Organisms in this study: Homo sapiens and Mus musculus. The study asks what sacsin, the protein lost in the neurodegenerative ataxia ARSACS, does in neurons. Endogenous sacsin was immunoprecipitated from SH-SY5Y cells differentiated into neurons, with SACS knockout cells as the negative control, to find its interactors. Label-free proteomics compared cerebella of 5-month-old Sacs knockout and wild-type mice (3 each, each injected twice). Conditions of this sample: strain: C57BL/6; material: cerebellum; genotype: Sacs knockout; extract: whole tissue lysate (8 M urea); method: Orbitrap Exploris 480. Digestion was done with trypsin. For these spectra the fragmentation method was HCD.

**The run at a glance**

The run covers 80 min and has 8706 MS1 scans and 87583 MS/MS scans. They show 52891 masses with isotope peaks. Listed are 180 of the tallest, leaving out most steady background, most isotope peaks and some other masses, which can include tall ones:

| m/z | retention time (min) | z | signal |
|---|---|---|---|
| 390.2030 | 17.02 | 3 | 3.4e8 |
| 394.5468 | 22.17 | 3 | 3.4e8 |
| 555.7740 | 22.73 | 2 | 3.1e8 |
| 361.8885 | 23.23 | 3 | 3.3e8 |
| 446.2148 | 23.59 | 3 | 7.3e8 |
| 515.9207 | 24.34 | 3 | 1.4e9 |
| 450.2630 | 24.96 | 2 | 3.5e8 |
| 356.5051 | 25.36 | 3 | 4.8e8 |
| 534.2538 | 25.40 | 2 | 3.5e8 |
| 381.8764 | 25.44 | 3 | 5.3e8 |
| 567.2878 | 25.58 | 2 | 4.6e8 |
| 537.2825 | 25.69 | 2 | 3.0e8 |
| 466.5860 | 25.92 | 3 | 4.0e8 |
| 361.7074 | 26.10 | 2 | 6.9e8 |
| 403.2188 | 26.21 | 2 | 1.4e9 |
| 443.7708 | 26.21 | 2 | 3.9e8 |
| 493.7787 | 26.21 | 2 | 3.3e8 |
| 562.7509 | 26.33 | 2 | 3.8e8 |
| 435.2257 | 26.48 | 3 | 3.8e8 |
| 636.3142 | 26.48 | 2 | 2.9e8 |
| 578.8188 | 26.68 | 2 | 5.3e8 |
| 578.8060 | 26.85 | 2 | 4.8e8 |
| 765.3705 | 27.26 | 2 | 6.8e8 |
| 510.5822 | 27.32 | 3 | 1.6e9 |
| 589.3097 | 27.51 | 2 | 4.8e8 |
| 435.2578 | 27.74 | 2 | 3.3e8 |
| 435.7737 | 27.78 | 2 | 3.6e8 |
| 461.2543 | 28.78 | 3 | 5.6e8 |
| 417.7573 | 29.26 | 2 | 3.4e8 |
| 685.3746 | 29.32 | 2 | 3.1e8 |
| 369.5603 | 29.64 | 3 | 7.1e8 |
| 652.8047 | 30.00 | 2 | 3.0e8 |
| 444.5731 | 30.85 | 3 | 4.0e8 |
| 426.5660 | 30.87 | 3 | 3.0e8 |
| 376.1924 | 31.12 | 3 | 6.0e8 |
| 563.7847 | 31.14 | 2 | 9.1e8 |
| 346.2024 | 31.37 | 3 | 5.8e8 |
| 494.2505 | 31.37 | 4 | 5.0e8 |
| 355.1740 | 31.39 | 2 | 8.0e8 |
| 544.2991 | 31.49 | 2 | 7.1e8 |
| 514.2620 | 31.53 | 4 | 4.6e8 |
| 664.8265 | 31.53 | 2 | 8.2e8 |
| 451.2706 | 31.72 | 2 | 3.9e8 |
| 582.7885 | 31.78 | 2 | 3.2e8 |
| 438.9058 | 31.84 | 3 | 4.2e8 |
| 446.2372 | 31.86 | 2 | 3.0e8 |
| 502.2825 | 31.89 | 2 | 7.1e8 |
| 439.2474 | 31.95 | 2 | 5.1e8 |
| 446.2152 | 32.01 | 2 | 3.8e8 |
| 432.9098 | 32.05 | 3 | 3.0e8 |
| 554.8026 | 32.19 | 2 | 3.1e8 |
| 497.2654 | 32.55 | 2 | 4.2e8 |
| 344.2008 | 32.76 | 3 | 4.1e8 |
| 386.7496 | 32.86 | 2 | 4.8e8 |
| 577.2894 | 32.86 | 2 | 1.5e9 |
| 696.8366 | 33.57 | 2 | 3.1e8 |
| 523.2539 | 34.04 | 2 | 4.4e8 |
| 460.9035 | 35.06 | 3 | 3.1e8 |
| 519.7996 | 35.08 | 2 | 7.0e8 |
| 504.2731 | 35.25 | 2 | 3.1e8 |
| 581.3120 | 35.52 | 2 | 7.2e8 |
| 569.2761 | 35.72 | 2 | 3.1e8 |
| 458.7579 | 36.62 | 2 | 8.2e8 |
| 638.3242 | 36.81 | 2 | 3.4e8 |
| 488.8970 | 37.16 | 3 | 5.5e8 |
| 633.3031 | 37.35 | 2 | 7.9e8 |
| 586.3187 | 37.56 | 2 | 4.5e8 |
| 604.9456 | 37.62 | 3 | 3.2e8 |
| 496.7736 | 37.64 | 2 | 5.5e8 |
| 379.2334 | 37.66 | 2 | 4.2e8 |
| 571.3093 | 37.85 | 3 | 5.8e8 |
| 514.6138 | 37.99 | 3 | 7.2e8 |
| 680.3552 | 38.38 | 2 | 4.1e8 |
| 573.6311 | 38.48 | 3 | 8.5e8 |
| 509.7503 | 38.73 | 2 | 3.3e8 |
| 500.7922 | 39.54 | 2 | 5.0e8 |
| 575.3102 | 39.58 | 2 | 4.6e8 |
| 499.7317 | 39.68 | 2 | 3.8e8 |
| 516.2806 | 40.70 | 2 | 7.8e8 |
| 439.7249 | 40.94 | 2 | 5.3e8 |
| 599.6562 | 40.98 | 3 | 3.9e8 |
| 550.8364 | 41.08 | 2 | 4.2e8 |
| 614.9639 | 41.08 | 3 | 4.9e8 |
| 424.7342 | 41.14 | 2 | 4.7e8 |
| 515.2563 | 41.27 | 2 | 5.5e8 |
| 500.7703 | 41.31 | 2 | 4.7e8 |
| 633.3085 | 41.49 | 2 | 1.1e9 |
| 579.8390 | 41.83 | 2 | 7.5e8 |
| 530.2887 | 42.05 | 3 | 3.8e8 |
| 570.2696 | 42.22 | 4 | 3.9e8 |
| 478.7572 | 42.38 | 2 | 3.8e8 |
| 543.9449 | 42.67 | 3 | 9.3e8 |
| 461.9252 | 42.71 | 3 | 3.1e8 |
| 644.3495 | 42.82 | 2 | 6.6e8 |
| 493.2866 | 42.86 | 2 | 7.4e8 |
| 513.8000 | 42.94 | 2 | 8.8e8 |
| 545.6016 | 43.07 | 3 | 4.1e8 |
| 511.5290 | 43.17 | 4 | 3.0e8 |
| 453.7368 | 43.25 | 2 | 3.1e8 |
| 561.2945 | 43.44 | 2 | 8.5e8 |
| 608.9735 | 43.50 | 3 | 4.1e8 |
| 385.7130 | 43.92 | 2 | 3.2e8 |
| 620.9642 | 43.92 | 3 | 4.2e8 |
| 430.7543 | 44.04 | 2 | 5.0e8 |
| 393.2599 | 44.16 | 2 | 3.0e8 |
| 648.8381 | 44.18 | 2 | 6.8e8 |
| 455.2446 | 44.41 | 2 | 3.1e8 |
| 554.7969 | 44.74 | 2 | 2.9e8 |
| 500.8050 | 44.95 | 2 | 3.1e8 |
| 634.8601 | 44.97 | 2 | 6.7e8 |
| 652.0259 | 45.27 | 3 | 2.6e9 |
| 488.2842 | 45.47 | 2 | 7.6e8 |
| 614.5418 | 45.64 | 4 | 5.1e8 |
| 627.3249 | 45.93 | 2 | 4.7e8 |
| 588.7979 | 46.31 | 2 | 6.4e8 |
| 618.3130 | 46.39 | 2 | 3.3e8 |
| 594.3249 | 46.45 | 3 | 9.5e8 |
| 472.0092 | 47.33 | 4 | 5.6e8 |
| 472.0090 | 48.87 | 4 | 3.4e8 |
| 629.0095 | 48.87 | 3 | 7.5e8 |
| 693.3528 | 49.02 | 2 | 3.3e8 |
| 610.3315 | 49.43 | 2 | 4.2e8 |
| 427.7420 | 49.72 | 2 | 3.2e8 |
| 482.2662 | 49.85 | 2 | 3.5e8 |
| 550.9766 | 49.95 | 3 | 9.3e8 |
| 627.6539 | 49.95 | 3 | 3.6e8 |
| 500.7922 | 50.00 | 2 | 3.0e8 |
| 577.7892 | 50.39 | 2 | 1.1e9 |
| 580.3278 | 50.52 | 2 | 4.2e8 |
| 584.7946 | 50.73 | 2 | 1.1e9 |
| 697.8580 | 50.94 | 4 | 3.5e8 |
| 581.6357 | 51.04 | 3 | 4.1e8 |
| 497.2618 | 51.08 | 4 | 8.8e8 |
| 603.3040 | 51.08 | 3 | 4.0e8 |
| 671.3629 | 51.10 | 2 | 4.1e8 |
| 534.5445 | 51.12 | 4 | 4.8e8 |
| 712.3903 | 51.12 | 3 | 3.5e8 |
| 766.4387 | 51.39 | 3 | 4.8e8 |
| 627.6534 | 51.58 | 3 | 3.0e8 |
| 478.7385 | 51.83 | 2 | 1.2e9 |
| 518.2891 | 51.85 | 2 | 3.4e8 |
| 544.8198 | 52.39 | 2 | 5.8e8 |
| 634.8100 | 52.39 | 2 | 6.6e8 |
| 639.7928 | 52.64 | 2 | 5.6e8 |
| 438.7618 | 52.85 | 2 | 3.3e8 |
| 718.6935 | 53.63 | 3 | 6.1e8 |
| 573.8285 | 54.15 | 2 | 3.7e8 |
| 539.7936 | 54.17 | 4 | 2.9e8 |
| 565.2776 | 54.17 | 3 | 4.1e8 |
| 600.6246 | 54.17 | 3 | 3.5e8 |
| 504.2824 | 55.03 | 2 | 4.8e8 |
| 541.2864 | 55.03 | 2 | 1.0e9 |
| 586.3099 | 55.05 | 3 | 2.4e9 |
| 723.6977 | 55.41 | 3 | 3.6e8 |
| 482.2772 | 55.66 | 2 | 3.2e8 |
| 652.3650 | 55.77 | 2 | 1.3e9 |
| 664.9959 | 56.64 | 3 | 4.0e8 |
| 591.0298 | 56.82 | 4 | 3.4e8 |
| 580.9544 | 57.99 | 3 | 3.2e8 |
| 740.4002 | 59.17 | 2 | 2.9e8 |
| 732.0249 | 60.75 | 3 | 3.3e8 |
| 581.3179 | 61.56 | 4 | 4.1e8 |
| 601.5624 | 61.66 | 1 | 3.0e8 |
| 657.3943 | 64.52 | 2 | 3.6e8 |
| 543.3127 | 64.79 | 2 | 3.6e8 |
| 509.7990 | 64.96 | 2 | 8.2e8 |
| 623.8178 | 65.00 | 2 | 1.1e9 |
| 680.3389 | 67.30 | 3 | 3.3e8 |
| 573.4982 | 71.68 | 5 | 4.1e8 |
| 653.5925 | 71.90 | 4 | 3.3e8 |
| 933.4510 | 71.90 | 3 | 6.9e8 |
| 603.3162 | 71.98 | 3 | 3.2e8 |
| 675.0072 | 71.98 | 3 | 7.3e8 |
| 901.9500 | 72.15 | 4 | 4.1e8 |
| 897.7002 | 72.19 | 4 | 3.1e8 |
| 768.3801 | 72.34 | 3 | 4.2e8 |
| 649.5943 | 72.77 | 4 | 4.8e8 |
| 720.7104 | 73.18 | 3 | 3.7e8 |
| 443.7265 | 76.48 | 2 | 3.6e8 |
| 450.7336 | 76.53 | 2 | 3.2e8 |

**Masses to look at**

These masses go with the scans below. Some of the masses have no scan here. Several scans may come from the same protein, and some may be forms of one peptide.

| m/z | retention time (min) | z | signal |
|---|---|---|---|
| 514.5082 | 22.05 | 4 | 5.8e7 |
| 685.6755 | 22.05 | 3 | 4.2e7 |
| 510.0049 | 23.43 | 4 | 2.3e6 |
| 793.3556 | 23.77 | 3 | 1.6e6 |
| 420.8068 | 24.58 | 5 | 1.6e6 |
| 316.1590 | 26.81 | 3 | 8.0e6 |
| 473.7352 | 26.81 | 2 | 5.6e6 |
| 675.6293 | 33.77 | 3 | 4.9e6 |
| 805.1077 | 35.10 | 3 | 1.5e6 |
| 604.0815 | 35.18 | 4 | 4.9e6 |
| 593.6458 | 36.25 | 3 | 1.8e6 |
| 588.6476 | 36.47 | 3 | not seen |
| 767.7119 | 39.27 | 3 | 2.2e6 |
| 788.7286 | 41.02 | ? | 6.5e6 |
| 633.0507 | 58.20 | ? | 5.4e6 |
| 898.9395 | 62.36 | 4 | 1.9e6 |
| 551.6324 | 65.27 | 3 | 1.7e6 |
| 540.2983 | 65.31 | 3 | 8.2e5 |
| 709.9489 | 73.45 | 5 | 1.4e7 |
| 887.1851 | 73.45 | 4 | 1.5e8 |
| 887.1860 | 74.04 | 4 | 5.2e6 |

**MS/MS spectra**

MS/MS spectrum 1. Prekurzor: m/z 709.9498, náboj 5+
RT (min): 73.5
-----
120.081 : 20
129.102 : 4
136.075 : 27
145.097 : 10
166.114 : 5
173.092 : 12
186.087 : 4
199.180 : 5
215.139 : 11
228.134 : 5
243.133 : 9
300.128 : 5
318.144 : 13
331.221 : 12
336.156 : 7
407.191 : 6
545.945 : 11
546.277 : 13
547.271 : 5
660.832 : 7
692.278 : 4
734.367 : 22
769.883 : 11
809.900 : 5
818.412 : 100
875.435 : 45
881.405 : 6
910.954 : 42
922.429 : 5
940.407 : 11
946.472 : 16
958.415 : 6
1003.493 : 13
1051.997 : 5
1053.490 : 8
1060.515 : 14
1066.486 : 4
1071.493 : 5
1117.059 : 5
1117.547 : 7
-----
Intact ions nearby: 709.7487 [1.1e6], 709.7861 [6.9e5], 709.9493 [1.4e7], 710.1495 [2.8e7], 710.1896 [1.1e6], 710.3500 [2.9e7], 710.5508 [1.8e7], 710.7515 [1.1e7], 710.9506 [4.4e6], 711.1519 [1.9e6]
Leading candidate: ATYATSDFTLLELNNAANPAFNLFWAGWDRR, 0.99
From: Protease 1 (P15636, Achromobacter lyticus), a common contaminant
Marked peaks: {"imm F": 120.081, "imm Y": 136.075, "a2": 145.097, "y2++": 166.114, "b2": 173.092, "int. NA": 186.087, "int. TL": 215.139, "int. LN": 228.134, "int. LE": 243.133, "int. NNA": 300.128, "b3-H2O": 318.144, "y2": 331.221, "b3": 336.156, "b4": 407.191, "y13+++": 545.945, "y13+++ isotope": 546.277, "y8++": 547.271, "y10++": 660.832, "y11++": 734.367, "y12++": 769.883, "y13-NH3++": 809.900, "y13++": 818.412, "y14++": 875.435, "y15++": 910.954, "b9-H2O": 940.407, "y7": 946.472, "b9": 958.415, "y17++": 1003.493, "y18-NH3++": 1051.997, "b10-H2O": 1053.490, "y18++": 1060.515, "b10": 1071.493, "y19++": 1117.059}

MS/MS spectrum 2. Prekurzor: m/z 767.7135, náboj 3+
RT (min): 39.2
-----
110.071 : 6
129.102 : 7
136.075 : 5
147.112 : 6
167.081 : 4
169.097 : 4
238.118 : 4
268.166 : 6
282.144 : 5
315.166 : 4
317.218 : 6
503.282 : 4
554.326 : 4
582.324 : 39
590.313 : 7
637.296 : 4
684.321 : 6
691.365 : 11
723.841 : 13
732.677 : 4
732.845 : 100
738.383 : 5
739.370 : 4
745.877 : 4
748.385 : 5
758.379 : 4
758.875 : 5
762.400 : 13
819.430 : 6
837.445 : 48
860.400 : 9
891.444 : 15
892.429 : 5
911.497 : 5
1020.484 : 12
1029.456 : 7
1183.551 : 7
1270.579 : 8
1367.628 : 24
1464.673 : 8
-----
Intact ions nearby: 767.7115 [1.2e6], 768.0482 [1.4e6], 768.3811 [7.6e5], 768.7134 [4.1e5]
Leading candidate: KDAPAVPSAPPSYEEATSGEGLK, 0.99
From: Protein lifeguard 2 (Faim2, Q8K097)
Marked peaks: {"y1-H2O": 129.102, "imm Y": 136.075, "y1": 147.112, "int. AP": 169.097, "int. PAV": 268.166, "int. PPS": 282.144, "b3": 315.166, "y3": 317.218, "y5": 503.282, "a6": 554.326, "b6": 582.324, "y6": 590.313, "y13++": 684.321, "y7": 691.365, "y14-H2O++": 723.841, "y14++": 732.845, "y8": 762.400, "b9-H2O": 819.430, "b9": 837.445, "y17++": 860.400, "y9": 891.444, "y10": 1020.484, "y11": 1183.551, "y12": 1270.579, "y13": 1367.628, "y14": 1464.673}

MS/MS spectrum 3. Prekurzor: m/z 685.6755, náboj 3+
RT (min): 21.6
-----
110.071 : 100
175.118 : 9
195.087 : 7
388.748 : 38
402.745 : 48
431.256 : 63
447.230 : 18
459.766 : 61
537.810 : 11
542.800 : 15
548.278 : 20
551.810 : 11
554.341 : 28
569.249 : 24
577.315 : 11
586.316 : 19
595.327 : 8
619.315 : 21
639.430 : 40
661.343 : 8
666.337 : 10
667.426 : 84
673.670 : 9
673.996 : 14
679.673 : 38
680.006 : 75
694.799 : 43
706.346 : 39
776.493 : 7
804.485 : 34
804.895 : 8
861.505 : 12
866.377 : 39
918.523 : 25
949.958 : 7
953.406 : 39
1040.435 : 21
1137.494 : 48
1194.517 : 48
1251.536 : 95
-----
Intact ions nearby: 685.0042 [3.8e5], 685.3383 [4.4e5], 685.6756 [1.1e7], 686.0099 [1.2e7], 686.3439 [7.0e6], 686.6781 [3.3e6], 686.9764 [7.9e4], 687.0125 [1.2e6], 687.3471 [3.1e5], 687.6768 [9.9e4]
Leading candidate: RVLGQLHGGPSSC[+57.0215]SATGTNR, 0.99
From: Protease 1 (P15636, Achromobacter lyticus), a common contaminant
Marked peaks: {"imm H": 110.071, "y1": 175.118, "int. HG": 195.087, "b7++": 402.745, "b8++": 431.256, "y4": 447.230, "b9++": 459.766, "b11-H2O++": 542.800, "y5": 548.278, "b11++": 551.810, "b5": 554.341, "y11++": 569.249, "b12-H2O++": 586.316, "b12++": 595.327, "y6": 619.315, "a6": 639.430, "b13-H2O++": 666.337, "b6": 667.426, "p-H2O+++": 679.673, "p-NH3+++": 680.006, "y14++": 694.799, "y7": 706.346, "b7": 804.485, "b16++": 804.895, "b8": 861.505, "y8": 866.377, "b9": 918.523, "y19++": 949.958, "y9": 953.406, "y10": 1040.435, "y11": 1137.494, "y12": 1194.517, "y13": 1251.536}

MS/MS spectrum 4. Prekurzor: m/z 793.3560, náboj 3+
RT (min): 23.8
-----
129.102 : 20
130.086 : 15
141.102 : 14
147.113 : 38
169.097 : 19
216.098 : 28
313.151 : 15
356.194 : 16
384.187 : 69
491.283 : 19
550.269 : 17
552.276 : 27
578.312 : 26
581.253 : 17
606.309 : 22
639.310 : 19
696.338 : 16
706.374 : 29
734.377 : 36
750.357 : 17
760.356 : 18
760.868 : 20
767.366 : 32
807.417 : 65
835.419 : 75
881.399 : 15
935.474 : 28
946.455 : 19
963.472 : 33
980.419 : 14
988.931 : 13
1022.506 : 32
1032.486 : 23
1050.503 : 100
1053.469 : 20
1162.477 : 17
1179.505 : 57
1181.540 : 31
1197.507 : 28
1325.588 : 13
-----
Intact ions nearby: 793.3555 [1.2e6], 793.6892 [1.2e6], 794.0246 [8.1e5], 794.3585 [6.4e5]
Leading candidate: APNTPASGANGDGSMSQT[+27.9949]QSGSTVK, 0.35; APNTPASGANGDGSMSQTQS[+27.9949]GSTVK, 0.30; APNTPASGANGDGSMS[+27.9949]QTQSGSTVK, 0.15
The peaks do not settle the modification site.
From: Protease 1 (P15636, Achromobacter lyticus), a common contaminant
Marked peaks, taking the likeliest candidate: {"y1-H2O": 129.102, "y1-NH3": 130.086, "a2": 141.102, "y1": 147.113, "b2": 169.097, "int. NT": 216.098, "int. PNT": 313.151, "a4": 356.194, "b4": 384.187, "y5": 491.283, "b6": 552.276, "y6": 578.312, "b7": 639.310, "b8": 696.338, "y7": 706.374, "b9": 767.366, "y8": 835.419, "b10": 881.399, "y9-NH3": 946.455, "y9": 963.472, "y21-H2O++": 988.931, "y10-H2O": 1032.486, "y10": 1050.503, "b12": 1053.469, "b14-H2O": 1179.505, "y11": 1181.540, "b14": 1197.507, "y13": 1325.588}

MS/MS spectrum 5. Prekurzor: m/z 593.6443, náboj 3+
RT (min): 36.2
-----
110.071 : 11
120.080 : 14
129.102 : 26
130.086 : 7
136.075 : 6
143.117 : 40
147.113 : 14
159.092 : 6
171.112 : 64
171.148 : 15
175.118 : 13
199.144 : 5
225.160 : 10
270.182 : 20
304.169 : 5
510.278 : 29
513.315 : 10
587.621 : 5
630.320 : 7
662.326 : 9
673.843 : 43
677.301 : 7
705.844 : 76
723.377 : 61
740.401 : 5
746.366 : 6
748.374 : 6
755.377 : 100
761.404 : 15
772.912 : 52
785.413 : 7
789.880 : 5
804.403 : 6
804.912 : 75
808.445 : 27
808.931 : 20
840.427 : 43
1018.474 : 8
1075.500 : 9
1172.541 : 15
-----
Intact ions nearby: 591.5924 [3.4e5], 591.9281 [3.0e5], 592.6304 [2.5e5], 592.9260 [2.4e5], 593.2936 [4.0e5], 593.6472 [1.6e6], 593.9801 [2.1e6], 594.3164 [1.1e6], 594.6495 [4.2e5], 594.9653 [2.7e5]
Leading candidate: VAVVSSRFEGM[+15.9949]SPLQR, 0.99
From: BolA-like protein 1 (Bola1, Q9D8S9)
Marked peaks: {"imm F": 120.080, "a2": 143.117, "b2": 171.112, "int. VV-CO": 171.148, "y1": 175.118, "int. VV": 199.144, "b3": 270.182, "y4": 513.315, "y11++": 662.326, "y12-CH4SO++": 673.843, "y12++": 705.844, "y13-CH4SO++": 723.377, "y7-CH4SO": 740.401, "y13-H2O++": 746.366, "y13++": 755.377, "y14-CH4SO++": 772.912, "y7": 804.403, "y14++": 804.912, "y15++": 840.427}

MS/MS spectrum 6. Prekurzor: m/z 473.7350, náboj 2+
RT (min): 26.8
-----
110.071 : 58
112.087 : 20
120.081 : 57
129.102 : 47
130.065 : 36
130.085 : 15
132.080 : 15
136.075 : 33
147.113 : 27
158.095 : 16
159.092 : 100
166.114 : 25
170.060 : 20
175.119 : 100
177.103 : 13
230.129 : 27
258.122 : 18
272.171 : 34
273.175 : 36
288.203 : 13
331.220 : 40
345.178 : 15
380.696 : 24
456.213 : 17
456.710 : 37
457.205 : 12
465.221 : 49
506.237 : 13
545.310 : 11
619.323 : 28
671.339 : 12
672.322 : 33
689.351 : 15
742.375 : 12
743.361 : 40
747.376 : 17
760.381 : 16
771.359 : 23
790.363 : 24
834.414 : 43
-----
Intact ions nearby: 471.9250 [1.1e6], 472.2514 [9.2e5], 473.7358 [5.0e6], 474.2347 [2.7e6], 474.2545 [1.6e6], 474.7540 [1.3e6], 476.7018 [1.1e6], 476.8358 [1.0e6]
Leading candidate: WAGWDRR, 0.95
From: Protease 1 (P15636, Achromobacter lyticus), a common contaminant
Marked peaks: {"imm R-NH3": 112.087, "y1-NH3": 158.095, "imm W": 159.092, "y1": 175.119, "a2": 230.129, "b2": 258.122, "y2": 331.220, "y5++": 345.178, "y6++": 380.696, "p-NH3++": 465.221, "y5-H2O": 671.339, "y5-NH3": 672.322, "y5": 689.351, "y6-H2O": 742.375, "y6-NH3": 743.361, "y6": 760.381}

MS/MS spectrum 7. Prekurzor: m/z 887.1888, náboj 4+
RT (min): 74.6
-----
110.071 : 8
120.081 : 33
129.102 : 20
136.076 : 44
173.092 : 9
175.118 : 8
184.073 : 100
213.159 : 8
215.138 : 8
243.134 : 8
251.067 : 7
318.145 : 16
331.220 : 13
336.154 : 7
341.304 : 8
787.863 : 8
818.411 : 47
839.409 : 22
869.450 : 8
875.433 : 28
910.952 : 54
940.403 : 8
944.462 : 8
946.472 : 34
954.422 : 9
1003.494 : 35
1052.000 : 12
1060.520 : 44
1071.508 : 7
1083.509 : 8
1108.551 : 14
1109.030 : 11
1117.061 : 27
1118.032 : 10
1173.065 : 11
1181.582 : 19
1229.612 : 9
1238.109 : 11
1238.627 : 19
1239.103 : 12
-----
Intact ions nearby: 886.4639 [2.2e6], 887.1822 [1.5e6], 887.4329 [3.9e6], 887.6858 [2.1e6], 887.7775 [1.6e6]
Same neutral mass as scan 1, at another charge. The peaks in common include scan 1's y2, y7, y13++, y14++, y15++, y17++, y18++ and y19++.
Leading candidate: ATYATSDFTLLELNNAANPAFNLFWAGWDRR, 0.90
From: Protease 1 (P15636, Achromobacter lyticus), a common contaminant
Marked peaks: {"imm F": 120.081, "imm Y": 136.076, "b2": 173.092, "y1": 175.118, "int. TL": 215.138, "int. LE": 243.134, "b3-H2O": 318.145, "y2": 331.220, "b3": 336.154, "y13++": 818.411, "y14++": 875.433, "y15++": 910.952, "b9-H2O": 940.403, "y7": 946.472, "y17++": 1003.494, "y18-NH3++": 1052.000, "y18++": 1060.520, "b10": 1071.508, "y19-NH3++": 1108.551, "y19++": 1117.061, "y20-NH3++": 1173.065, "y20++": 1181.582, "y21-NH3++": 1229.612, "y21++": 1238.109}

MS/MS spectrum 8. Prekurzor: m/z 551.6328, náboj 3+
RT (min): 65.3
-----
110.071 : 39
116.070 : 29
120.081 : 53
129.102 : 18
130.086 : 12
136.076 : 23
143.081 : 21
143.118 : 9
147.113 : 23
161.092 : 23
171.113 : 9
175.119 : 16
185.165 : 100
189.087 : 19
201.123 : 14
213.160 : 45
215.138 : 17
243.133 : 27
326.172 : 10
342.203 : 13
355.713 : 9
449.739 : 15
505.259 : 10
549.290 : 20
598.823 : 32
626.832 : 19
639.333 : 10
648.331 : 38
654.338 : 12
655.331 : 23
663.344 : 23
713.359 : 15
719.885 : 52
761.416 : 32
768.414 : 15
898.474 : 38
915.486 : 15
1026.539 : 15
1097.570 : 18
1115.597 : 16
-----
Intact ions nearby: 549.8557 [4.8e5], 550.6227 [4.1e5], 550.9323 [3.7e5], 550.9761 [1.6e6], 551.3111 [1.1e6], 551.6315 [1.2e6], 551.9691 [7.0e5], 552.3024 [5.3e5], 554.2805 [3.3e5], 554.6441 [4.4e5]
Leading candidate: none found

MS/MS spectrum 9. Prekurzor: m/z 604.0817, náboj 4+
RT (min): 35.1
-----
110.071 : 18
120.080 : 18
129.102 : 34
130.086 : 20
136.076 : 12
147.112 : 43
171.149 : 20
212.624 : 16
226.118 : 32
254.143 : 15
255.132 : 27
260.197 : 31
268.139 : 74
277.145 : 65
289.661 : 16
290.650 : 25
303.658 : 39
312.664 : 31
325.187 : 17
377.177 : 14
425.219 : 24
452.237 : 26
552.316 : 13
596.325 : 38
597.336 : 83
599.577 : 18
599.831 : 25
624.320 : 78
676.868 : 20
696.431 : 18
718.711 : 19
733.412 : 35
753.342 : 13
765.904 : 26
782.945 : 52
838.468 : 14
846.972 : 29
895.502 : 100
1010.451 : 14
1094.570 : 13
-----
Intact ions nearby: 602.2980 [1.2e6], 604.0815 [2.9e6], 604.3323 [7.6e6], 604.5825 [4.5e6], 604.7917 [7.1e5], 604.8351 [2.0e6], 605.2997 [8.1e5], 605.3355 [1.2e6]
Leading candidate: RASHTAPQVLFSHREPPLELK, 0.99
From: Actin-related protein 2/3 complex subunit 2 (Arpc2, Q9CVB6)
Marked peaks: {"imm H": 110.071, "imm F": 120.080, "y1-H2O": 129.102, "y1-NH3": 130.086, "y1": 147.112, "int. PQ": 226.118, "y2": 260.197, "b5-H2O++": 268.139, "b5++": 277.145, "b6-H2O++": 303.658, "b6++": 312.664, "int. PQV": 325.187, "b8++": 425.219, "b4": 452.237, "a6": 596.325, "y15+++": 597.336, "p-H2O++++": 599.577, "p-NH3++++": 599.831, "b6": 624.320, "y11++": 676.868, "y6": 696.431, "b19+++": 718.711, "y12++": 733.412, "y13++": 782.945, "y14-NH3++": 838.468, "y14++": 846.972, "y15++": 895.502}

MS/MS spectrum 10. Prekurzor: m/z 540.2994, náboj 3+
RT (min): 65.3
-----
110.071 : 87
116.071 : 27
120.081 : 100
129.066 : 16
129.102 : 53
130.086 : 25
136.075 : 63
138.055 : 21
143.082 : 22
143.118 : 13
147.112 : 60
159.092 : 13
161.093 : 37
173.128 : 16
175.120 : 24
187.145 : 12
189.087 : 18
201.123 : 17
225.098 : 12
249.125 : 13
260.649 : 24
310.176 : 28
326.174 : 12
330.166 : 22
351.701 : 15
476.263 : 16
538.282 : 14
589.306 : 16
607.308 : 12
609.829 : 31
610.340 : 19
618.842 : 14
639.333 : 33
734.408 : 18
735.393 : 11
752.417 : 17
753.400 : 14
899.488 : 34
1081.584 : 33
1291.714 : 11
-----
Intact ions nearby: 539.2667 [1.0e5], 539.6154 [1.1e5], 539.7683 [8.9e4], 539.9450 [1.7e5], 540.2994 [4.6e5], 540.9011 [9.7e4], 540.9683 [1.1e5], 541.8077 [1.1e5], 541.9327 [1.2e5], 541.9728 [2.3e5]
Leading candidate: STLVHS[-18.0106]LFLTDLYK, 0.90
From: Septin-5 (Septin5, Q9Z2Q6)
Marked peaks: {"imm H": 110.071, "imm F": 120.081, "y1-H2O": 129.102, "y1-NH3": 130.086, "imm Y": 136.075, "y1": 147.112, "a2": 161.093, "b2": 189.087, "b5-H2O++": 260.649, "y2": 310.176, "int. LTD": 330.166, "b7-H2O++": 351.701, "y4": 538.282, "b6-H2O": 589.306, "b6": 607.308, "y10++": 609.829, "y5": 639.333, "y6-H2O": 734.408, "y6-NH3": 735.393, "y6": 752.417, "y7": 899.488, "b10": 1081.584, "b12-H2O": 1291.714}

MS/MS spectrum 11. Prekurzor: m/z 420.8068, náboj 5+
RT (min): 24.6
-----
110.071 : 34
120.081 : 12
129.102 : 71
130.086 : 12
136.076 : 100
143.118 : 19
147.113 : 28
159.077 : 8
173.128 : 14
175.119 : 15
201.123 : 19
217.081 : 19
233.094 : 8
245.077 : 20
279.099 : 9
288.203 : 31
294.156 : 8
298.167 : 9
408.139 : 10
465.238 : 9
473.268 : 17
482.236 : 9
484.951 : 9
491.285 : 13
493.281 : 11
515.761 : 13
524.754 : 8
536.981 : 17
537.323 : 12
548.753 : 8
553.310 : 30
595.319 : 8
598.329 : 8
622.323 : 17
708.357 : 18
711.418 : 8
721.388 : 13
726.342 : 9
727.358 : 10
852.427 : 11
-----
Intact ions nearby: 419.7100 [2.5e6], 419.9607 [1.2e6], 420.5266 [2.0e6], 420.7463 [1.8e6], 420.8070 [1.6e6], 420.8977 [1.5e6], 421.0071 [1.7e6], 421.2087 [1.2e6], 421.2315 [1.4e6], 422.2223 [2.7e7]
Leading candidate: AVIHYRDDETM[+15.9949]YVESKK, 0.60
From: Actin-related protein 2/3 complex subunit 2 (Arpc2, Q9CVB6), if the peptide is right
Marked peaks: {"imm H": 110.071, "y1-H2O": 129.102, "y1-NH3": 130.086, "imm Y": 136.076, "a2": 143.118, "y1": 147.113, "y4-H2O": 473.268, "y4": 491.285}

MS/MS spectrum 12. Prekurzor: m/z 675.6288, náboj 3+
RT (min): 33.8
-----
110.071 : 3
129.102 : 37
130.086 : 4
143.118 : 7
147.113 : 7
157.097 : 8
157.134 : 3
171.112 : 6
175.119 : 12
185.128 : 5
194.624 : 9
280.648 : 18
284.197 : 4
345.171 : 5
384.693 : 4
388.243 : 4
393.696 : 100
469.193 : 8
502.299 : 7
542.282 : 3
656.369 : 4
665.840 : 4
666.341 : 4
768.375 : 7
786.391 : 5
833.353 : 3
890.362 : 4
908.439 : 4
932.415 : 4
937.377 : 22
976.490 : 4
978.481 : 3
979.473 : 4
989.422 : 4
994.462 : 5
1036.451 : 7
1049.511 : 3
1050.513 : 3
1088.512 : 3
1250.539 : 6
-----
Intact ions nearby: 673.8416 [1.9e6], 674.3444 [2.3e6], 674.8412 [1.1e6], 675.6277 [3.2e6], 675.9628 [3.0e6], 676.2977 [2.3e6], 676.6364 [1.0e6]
Leading candidate: GVSGSC[+57.0215]NIDVVC[+47.9847]PEGDGRR, 0.90
From: Protease 1 (P15636, Achromobacter lyticus), a common contaminant
Marked peaks: {"a2": 129.102, "b2": 157.097, "y1": 175.119, "y3++": 194.624, "y5++": 280.648, "y6++": 345.171, "y7-H2O++": 384.693, "y3": 388.243, "y7++": 393.696, "y8++": 469.193, "y5-H2O": 542.282, "y7-H2O": 768.375, "y7": 786.391, "b9": 890.362, "y8": 937.377, "b10": 989.422, "y9": 1036.451, "b11": 1088.512, "y11": 1250.539}

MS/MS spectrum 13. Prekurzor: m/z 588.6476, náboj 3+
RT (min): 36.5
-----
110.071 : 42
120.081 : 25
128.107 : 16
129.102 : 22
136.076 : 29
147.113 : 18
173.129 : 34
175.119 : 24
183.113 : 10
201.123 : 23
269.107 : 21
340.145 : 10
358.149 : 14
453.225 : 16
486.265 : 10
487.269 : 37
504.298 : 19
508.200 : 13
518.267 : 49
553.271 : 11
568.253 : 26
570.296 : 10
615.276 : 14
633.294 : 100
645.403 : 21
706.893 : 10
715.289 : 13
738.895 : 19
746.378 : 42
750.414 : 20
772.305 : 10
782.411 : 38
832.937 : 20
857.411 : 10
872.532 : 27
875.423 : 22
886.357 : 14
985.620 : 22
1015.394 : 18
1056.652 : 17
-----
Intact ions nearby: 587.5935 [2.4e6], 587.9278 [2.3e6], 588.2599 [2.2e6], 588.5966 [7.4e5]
Leading candidate: VTSGSM[+15.9949]EALNLTQLRK, 0.99
From: Liprin-alpha 4 (Ppfia4, B8QI36)
Marked peaks: {"y1-H2O": 129.102, "y1": 147.113, "a2": 173.129, "b2-H2O": 183.113, "b2": 201.123, "y5": 645.403, "y13-CH4SO++": 706.893, "y13++": 738.895, "y14-CH4SO++": 750.414, "y14++": 782.411, "y15++": 832.937, "y7": 872.532, "y8": 985.620, "y9": 1056.652}
Further peaks fit a co-eluting peptide: HMALDM[+15.9949]GNEIDTQNR [z=3] - y1 175.119, b2 269.107, b3 340.145, b4 453.225, y4 518.267, b5 568.253, y5 633.294, b6 715.289, y6 746.378, y7 875.423, b8 886.357, b9 1015.394

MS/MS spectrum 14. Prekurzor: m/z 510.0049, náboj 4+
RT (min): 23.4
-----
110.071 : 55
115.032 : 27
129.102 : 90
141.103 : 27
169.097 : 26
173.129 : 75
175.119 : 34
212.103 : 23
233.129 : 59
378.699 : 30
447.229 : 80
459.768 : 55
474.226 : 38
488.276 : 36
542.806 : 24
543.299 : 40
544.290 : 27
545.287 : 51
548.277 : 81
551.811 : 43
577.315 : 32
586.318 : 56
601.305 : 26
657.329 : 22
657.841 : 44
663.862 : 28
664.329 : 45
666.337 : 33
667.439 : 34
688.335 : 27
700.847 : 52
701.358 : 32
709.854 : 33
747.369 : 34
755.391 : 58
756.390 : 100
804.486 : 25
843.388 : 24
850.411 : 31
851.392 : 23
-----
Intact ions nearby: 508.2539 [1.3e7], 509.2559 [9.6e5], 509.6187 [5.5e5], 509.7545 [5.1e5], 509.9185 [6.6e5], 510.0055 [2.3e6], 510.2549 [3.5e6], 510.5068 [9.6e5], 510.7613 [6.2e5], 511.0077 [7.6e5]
Leading candidate: RVLGQLHGGPSS[-18.0106]C[+57.0215]SATGTNR, 0.15; RVLGQLHGGPS[-18.0106]SC[+57.0215]SATGTNR, 0.15; RVLGQLHGGPSSC[+57.0215]S[-18.0106]ATGTNR, 0.05
The peaks do not settle the modification site.
From: Protease 1 (P15636, Achromobacter lyticus), a common contaminant, if the peptide is right
Marked peaks, taking the likeliest candidate: {"imm H": 110.071, "y1": 175.119, "int. GGP": 212.103, "y4": 447.229, "b9++": 459.768, "b11-H2O++": 542.806, "b11-NH3++": 543.299, "y5": 548.277, "b11++": 551.811, "b12-H2O++": 577.315, "b12++": 586.318, "y6-H2O": 601.305, "b13-H2O++": 657.329, "b13++": 666.337, "y7-H2O": 688.335, "b14-H2O++": 700.847, "b14++": 709.854, "b7": 804.486}

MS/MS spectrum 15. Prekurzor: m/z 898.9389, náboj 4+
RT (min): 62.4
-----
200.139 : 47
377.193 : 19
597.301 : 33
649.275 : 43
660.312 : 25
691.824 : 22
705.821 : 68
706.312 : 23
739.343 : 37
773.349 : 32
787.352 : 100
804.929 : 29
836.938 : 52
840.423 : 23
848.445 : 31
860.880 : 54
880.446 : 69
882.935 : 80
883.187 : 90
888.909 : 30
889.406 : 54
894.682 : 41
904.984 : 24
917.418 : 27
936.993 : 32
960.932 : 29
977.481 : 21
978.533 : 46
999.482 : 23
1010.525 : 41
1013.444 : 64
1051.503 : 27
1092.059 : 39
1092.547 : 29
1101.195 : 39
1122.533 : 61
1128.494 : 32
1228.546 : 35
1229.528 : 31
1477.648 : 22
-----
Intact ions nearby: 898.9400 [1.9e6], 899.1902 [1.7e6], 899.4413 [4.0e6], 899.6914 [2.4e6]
Leading candidate: NIQDNRVHC[+57.0215]C[+57.0215]LYFISPFGHGLRPVDVGFM[+15.9949]K, 0.90
From: Septin-5 (Septin5, Q9Z2Q6)
Marked peaks: {"a2": 200.139, "y5": 597.301, "b10++": 649.275, "b11++": 705.821, "b12++": 787.352, "y15-CH4SO++": 804.929, "y15++": 836.938, "b7": 840.423, "y16-CH4SO++": 848.445, "b13++": 860.880, "y16++": 880.446, "p-CH4SO++++": 882.935, "p-CH4SO++++ isotope": 883.187, "p-NH3++++": 894.682, "y17-CH4SO++": 904.984, "b14++": 917.418, "y17++": 936.993, "b15++": 960.932, "b8": 977.481, "b25+++": 999.482, "y18++": 1010.525, "b27+++": 1051.503, "y19++": 1092.059, "y28+++": 1122.533}

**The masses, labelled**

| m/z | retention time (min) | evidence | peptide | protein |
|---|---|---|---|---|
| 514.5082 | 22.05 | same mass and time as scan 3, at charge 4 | RVLGQLHGGPSSC[+57.0215]SATGTNR | Protease 1 (P15636) of Achromobacter lyticus, a contaminant |
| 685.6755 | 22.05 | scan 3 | RVLGQLHGGPSSC[+57.0215]SATGTNR | Protease 1 (P15636) of Achromobacter lyticus, a contaminant |
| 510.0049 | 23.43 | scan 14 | RVLGQLHGGPSS[-18.0106]C[+57.0215]SATGTNR (only a guess) | Protease 1 (P15636) of Achromobacter lyticus, a contaminant, if the peptide is right |
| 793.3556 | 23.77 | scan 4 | APNTPASGANGDGSMSQT[+27.9949]QSGSTVK (site uncertain) | Protease 1 (P15636) of Achromobacter lyticus, a contaminant |
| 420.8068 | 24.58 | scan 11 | AVIHYRDDETM[+15.9949]YVESKK (uncertain) | Arpc2, if the peptide is right |
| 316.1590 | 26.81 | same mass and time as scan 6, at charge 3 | WAGWDRR | Protease 1 (P15636) of Achromobacter lyticus, a contaminant |
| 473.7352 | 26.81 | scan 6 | WAGWDRR | Protease 1 (P15636) of Achromobacter lyticus, a contaminant |
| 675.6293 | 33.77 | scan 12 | GVSGSC[+57.0215]NIDVVC[+47.9847]PEGDGRR | Protease 1 (P15636) of Achromobacter lyticus, a contaminant |
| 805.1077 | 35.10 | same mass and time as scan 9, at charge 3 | RASHTAPQVLFSHREPPLELK | Arpc2 |
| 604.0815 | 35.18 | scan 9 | RASHTAPQVLFSHREPPLELK | Arpc2 |
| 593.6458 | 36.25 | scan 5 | VAVVSSRFEGM[+15.9949]SPLQR | Bola1 |
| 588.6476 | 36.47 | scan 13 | VTSGSM[+15.9949]EALNLTQLRK | Ppfia4 |
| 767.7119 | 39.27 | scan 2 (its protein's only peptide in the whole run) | KDAPAVPSAPPSYEEATSGEGLK | Faim2 (rests on one peptide) |
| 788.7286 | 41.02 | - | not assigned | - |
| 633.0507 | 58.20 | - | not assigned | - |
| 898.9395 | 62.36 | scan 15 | NIQDNRVHC[+57.0215]C[+57.0215]LYFISPFGHGLRPVDVGFM[+15.9949]K | Septin5 |
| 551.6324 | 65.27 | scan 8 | not assigned | - |
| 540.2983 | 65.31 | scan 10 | STLVHS[-18.0106]LFLTDLYK | Septin5 |
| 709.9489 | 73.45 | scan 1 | ATYATSDFTLLELNNAANPAFNLFWAGWDRR | Protease 1 (P15636) of Achromobacter lyticus, a contaminant |
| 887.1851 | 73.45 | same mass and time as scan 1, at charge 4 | ATYATSDFTLLELNNAANPAFNLFWAGWDRR | Protease 1 (P15636) of Achromobacter lyticus, a contaminant |
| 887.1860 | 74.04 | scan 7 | ATYATSDFTLLELNNAANPAFNLFWAGWDRR | Protease 1 (P15636) of Achromobacter lyticus, a contaminant |

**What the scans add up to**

- Scans 1, 3, 4, 6, 7 and 12: 5 peptides of Protease 1 (P15636, Achromobacter lyticus), a common contaminant. These scans cover residues 206-224, 287-342 and 409-428 of its 653 residues. Scan 14 may belong here too.
- Scans 10 and 15: 2 peptides of Septin-5 (Septin5, Q9Z2Q6). These scans cover residues 58-71 and 147-176 of its 369 residues.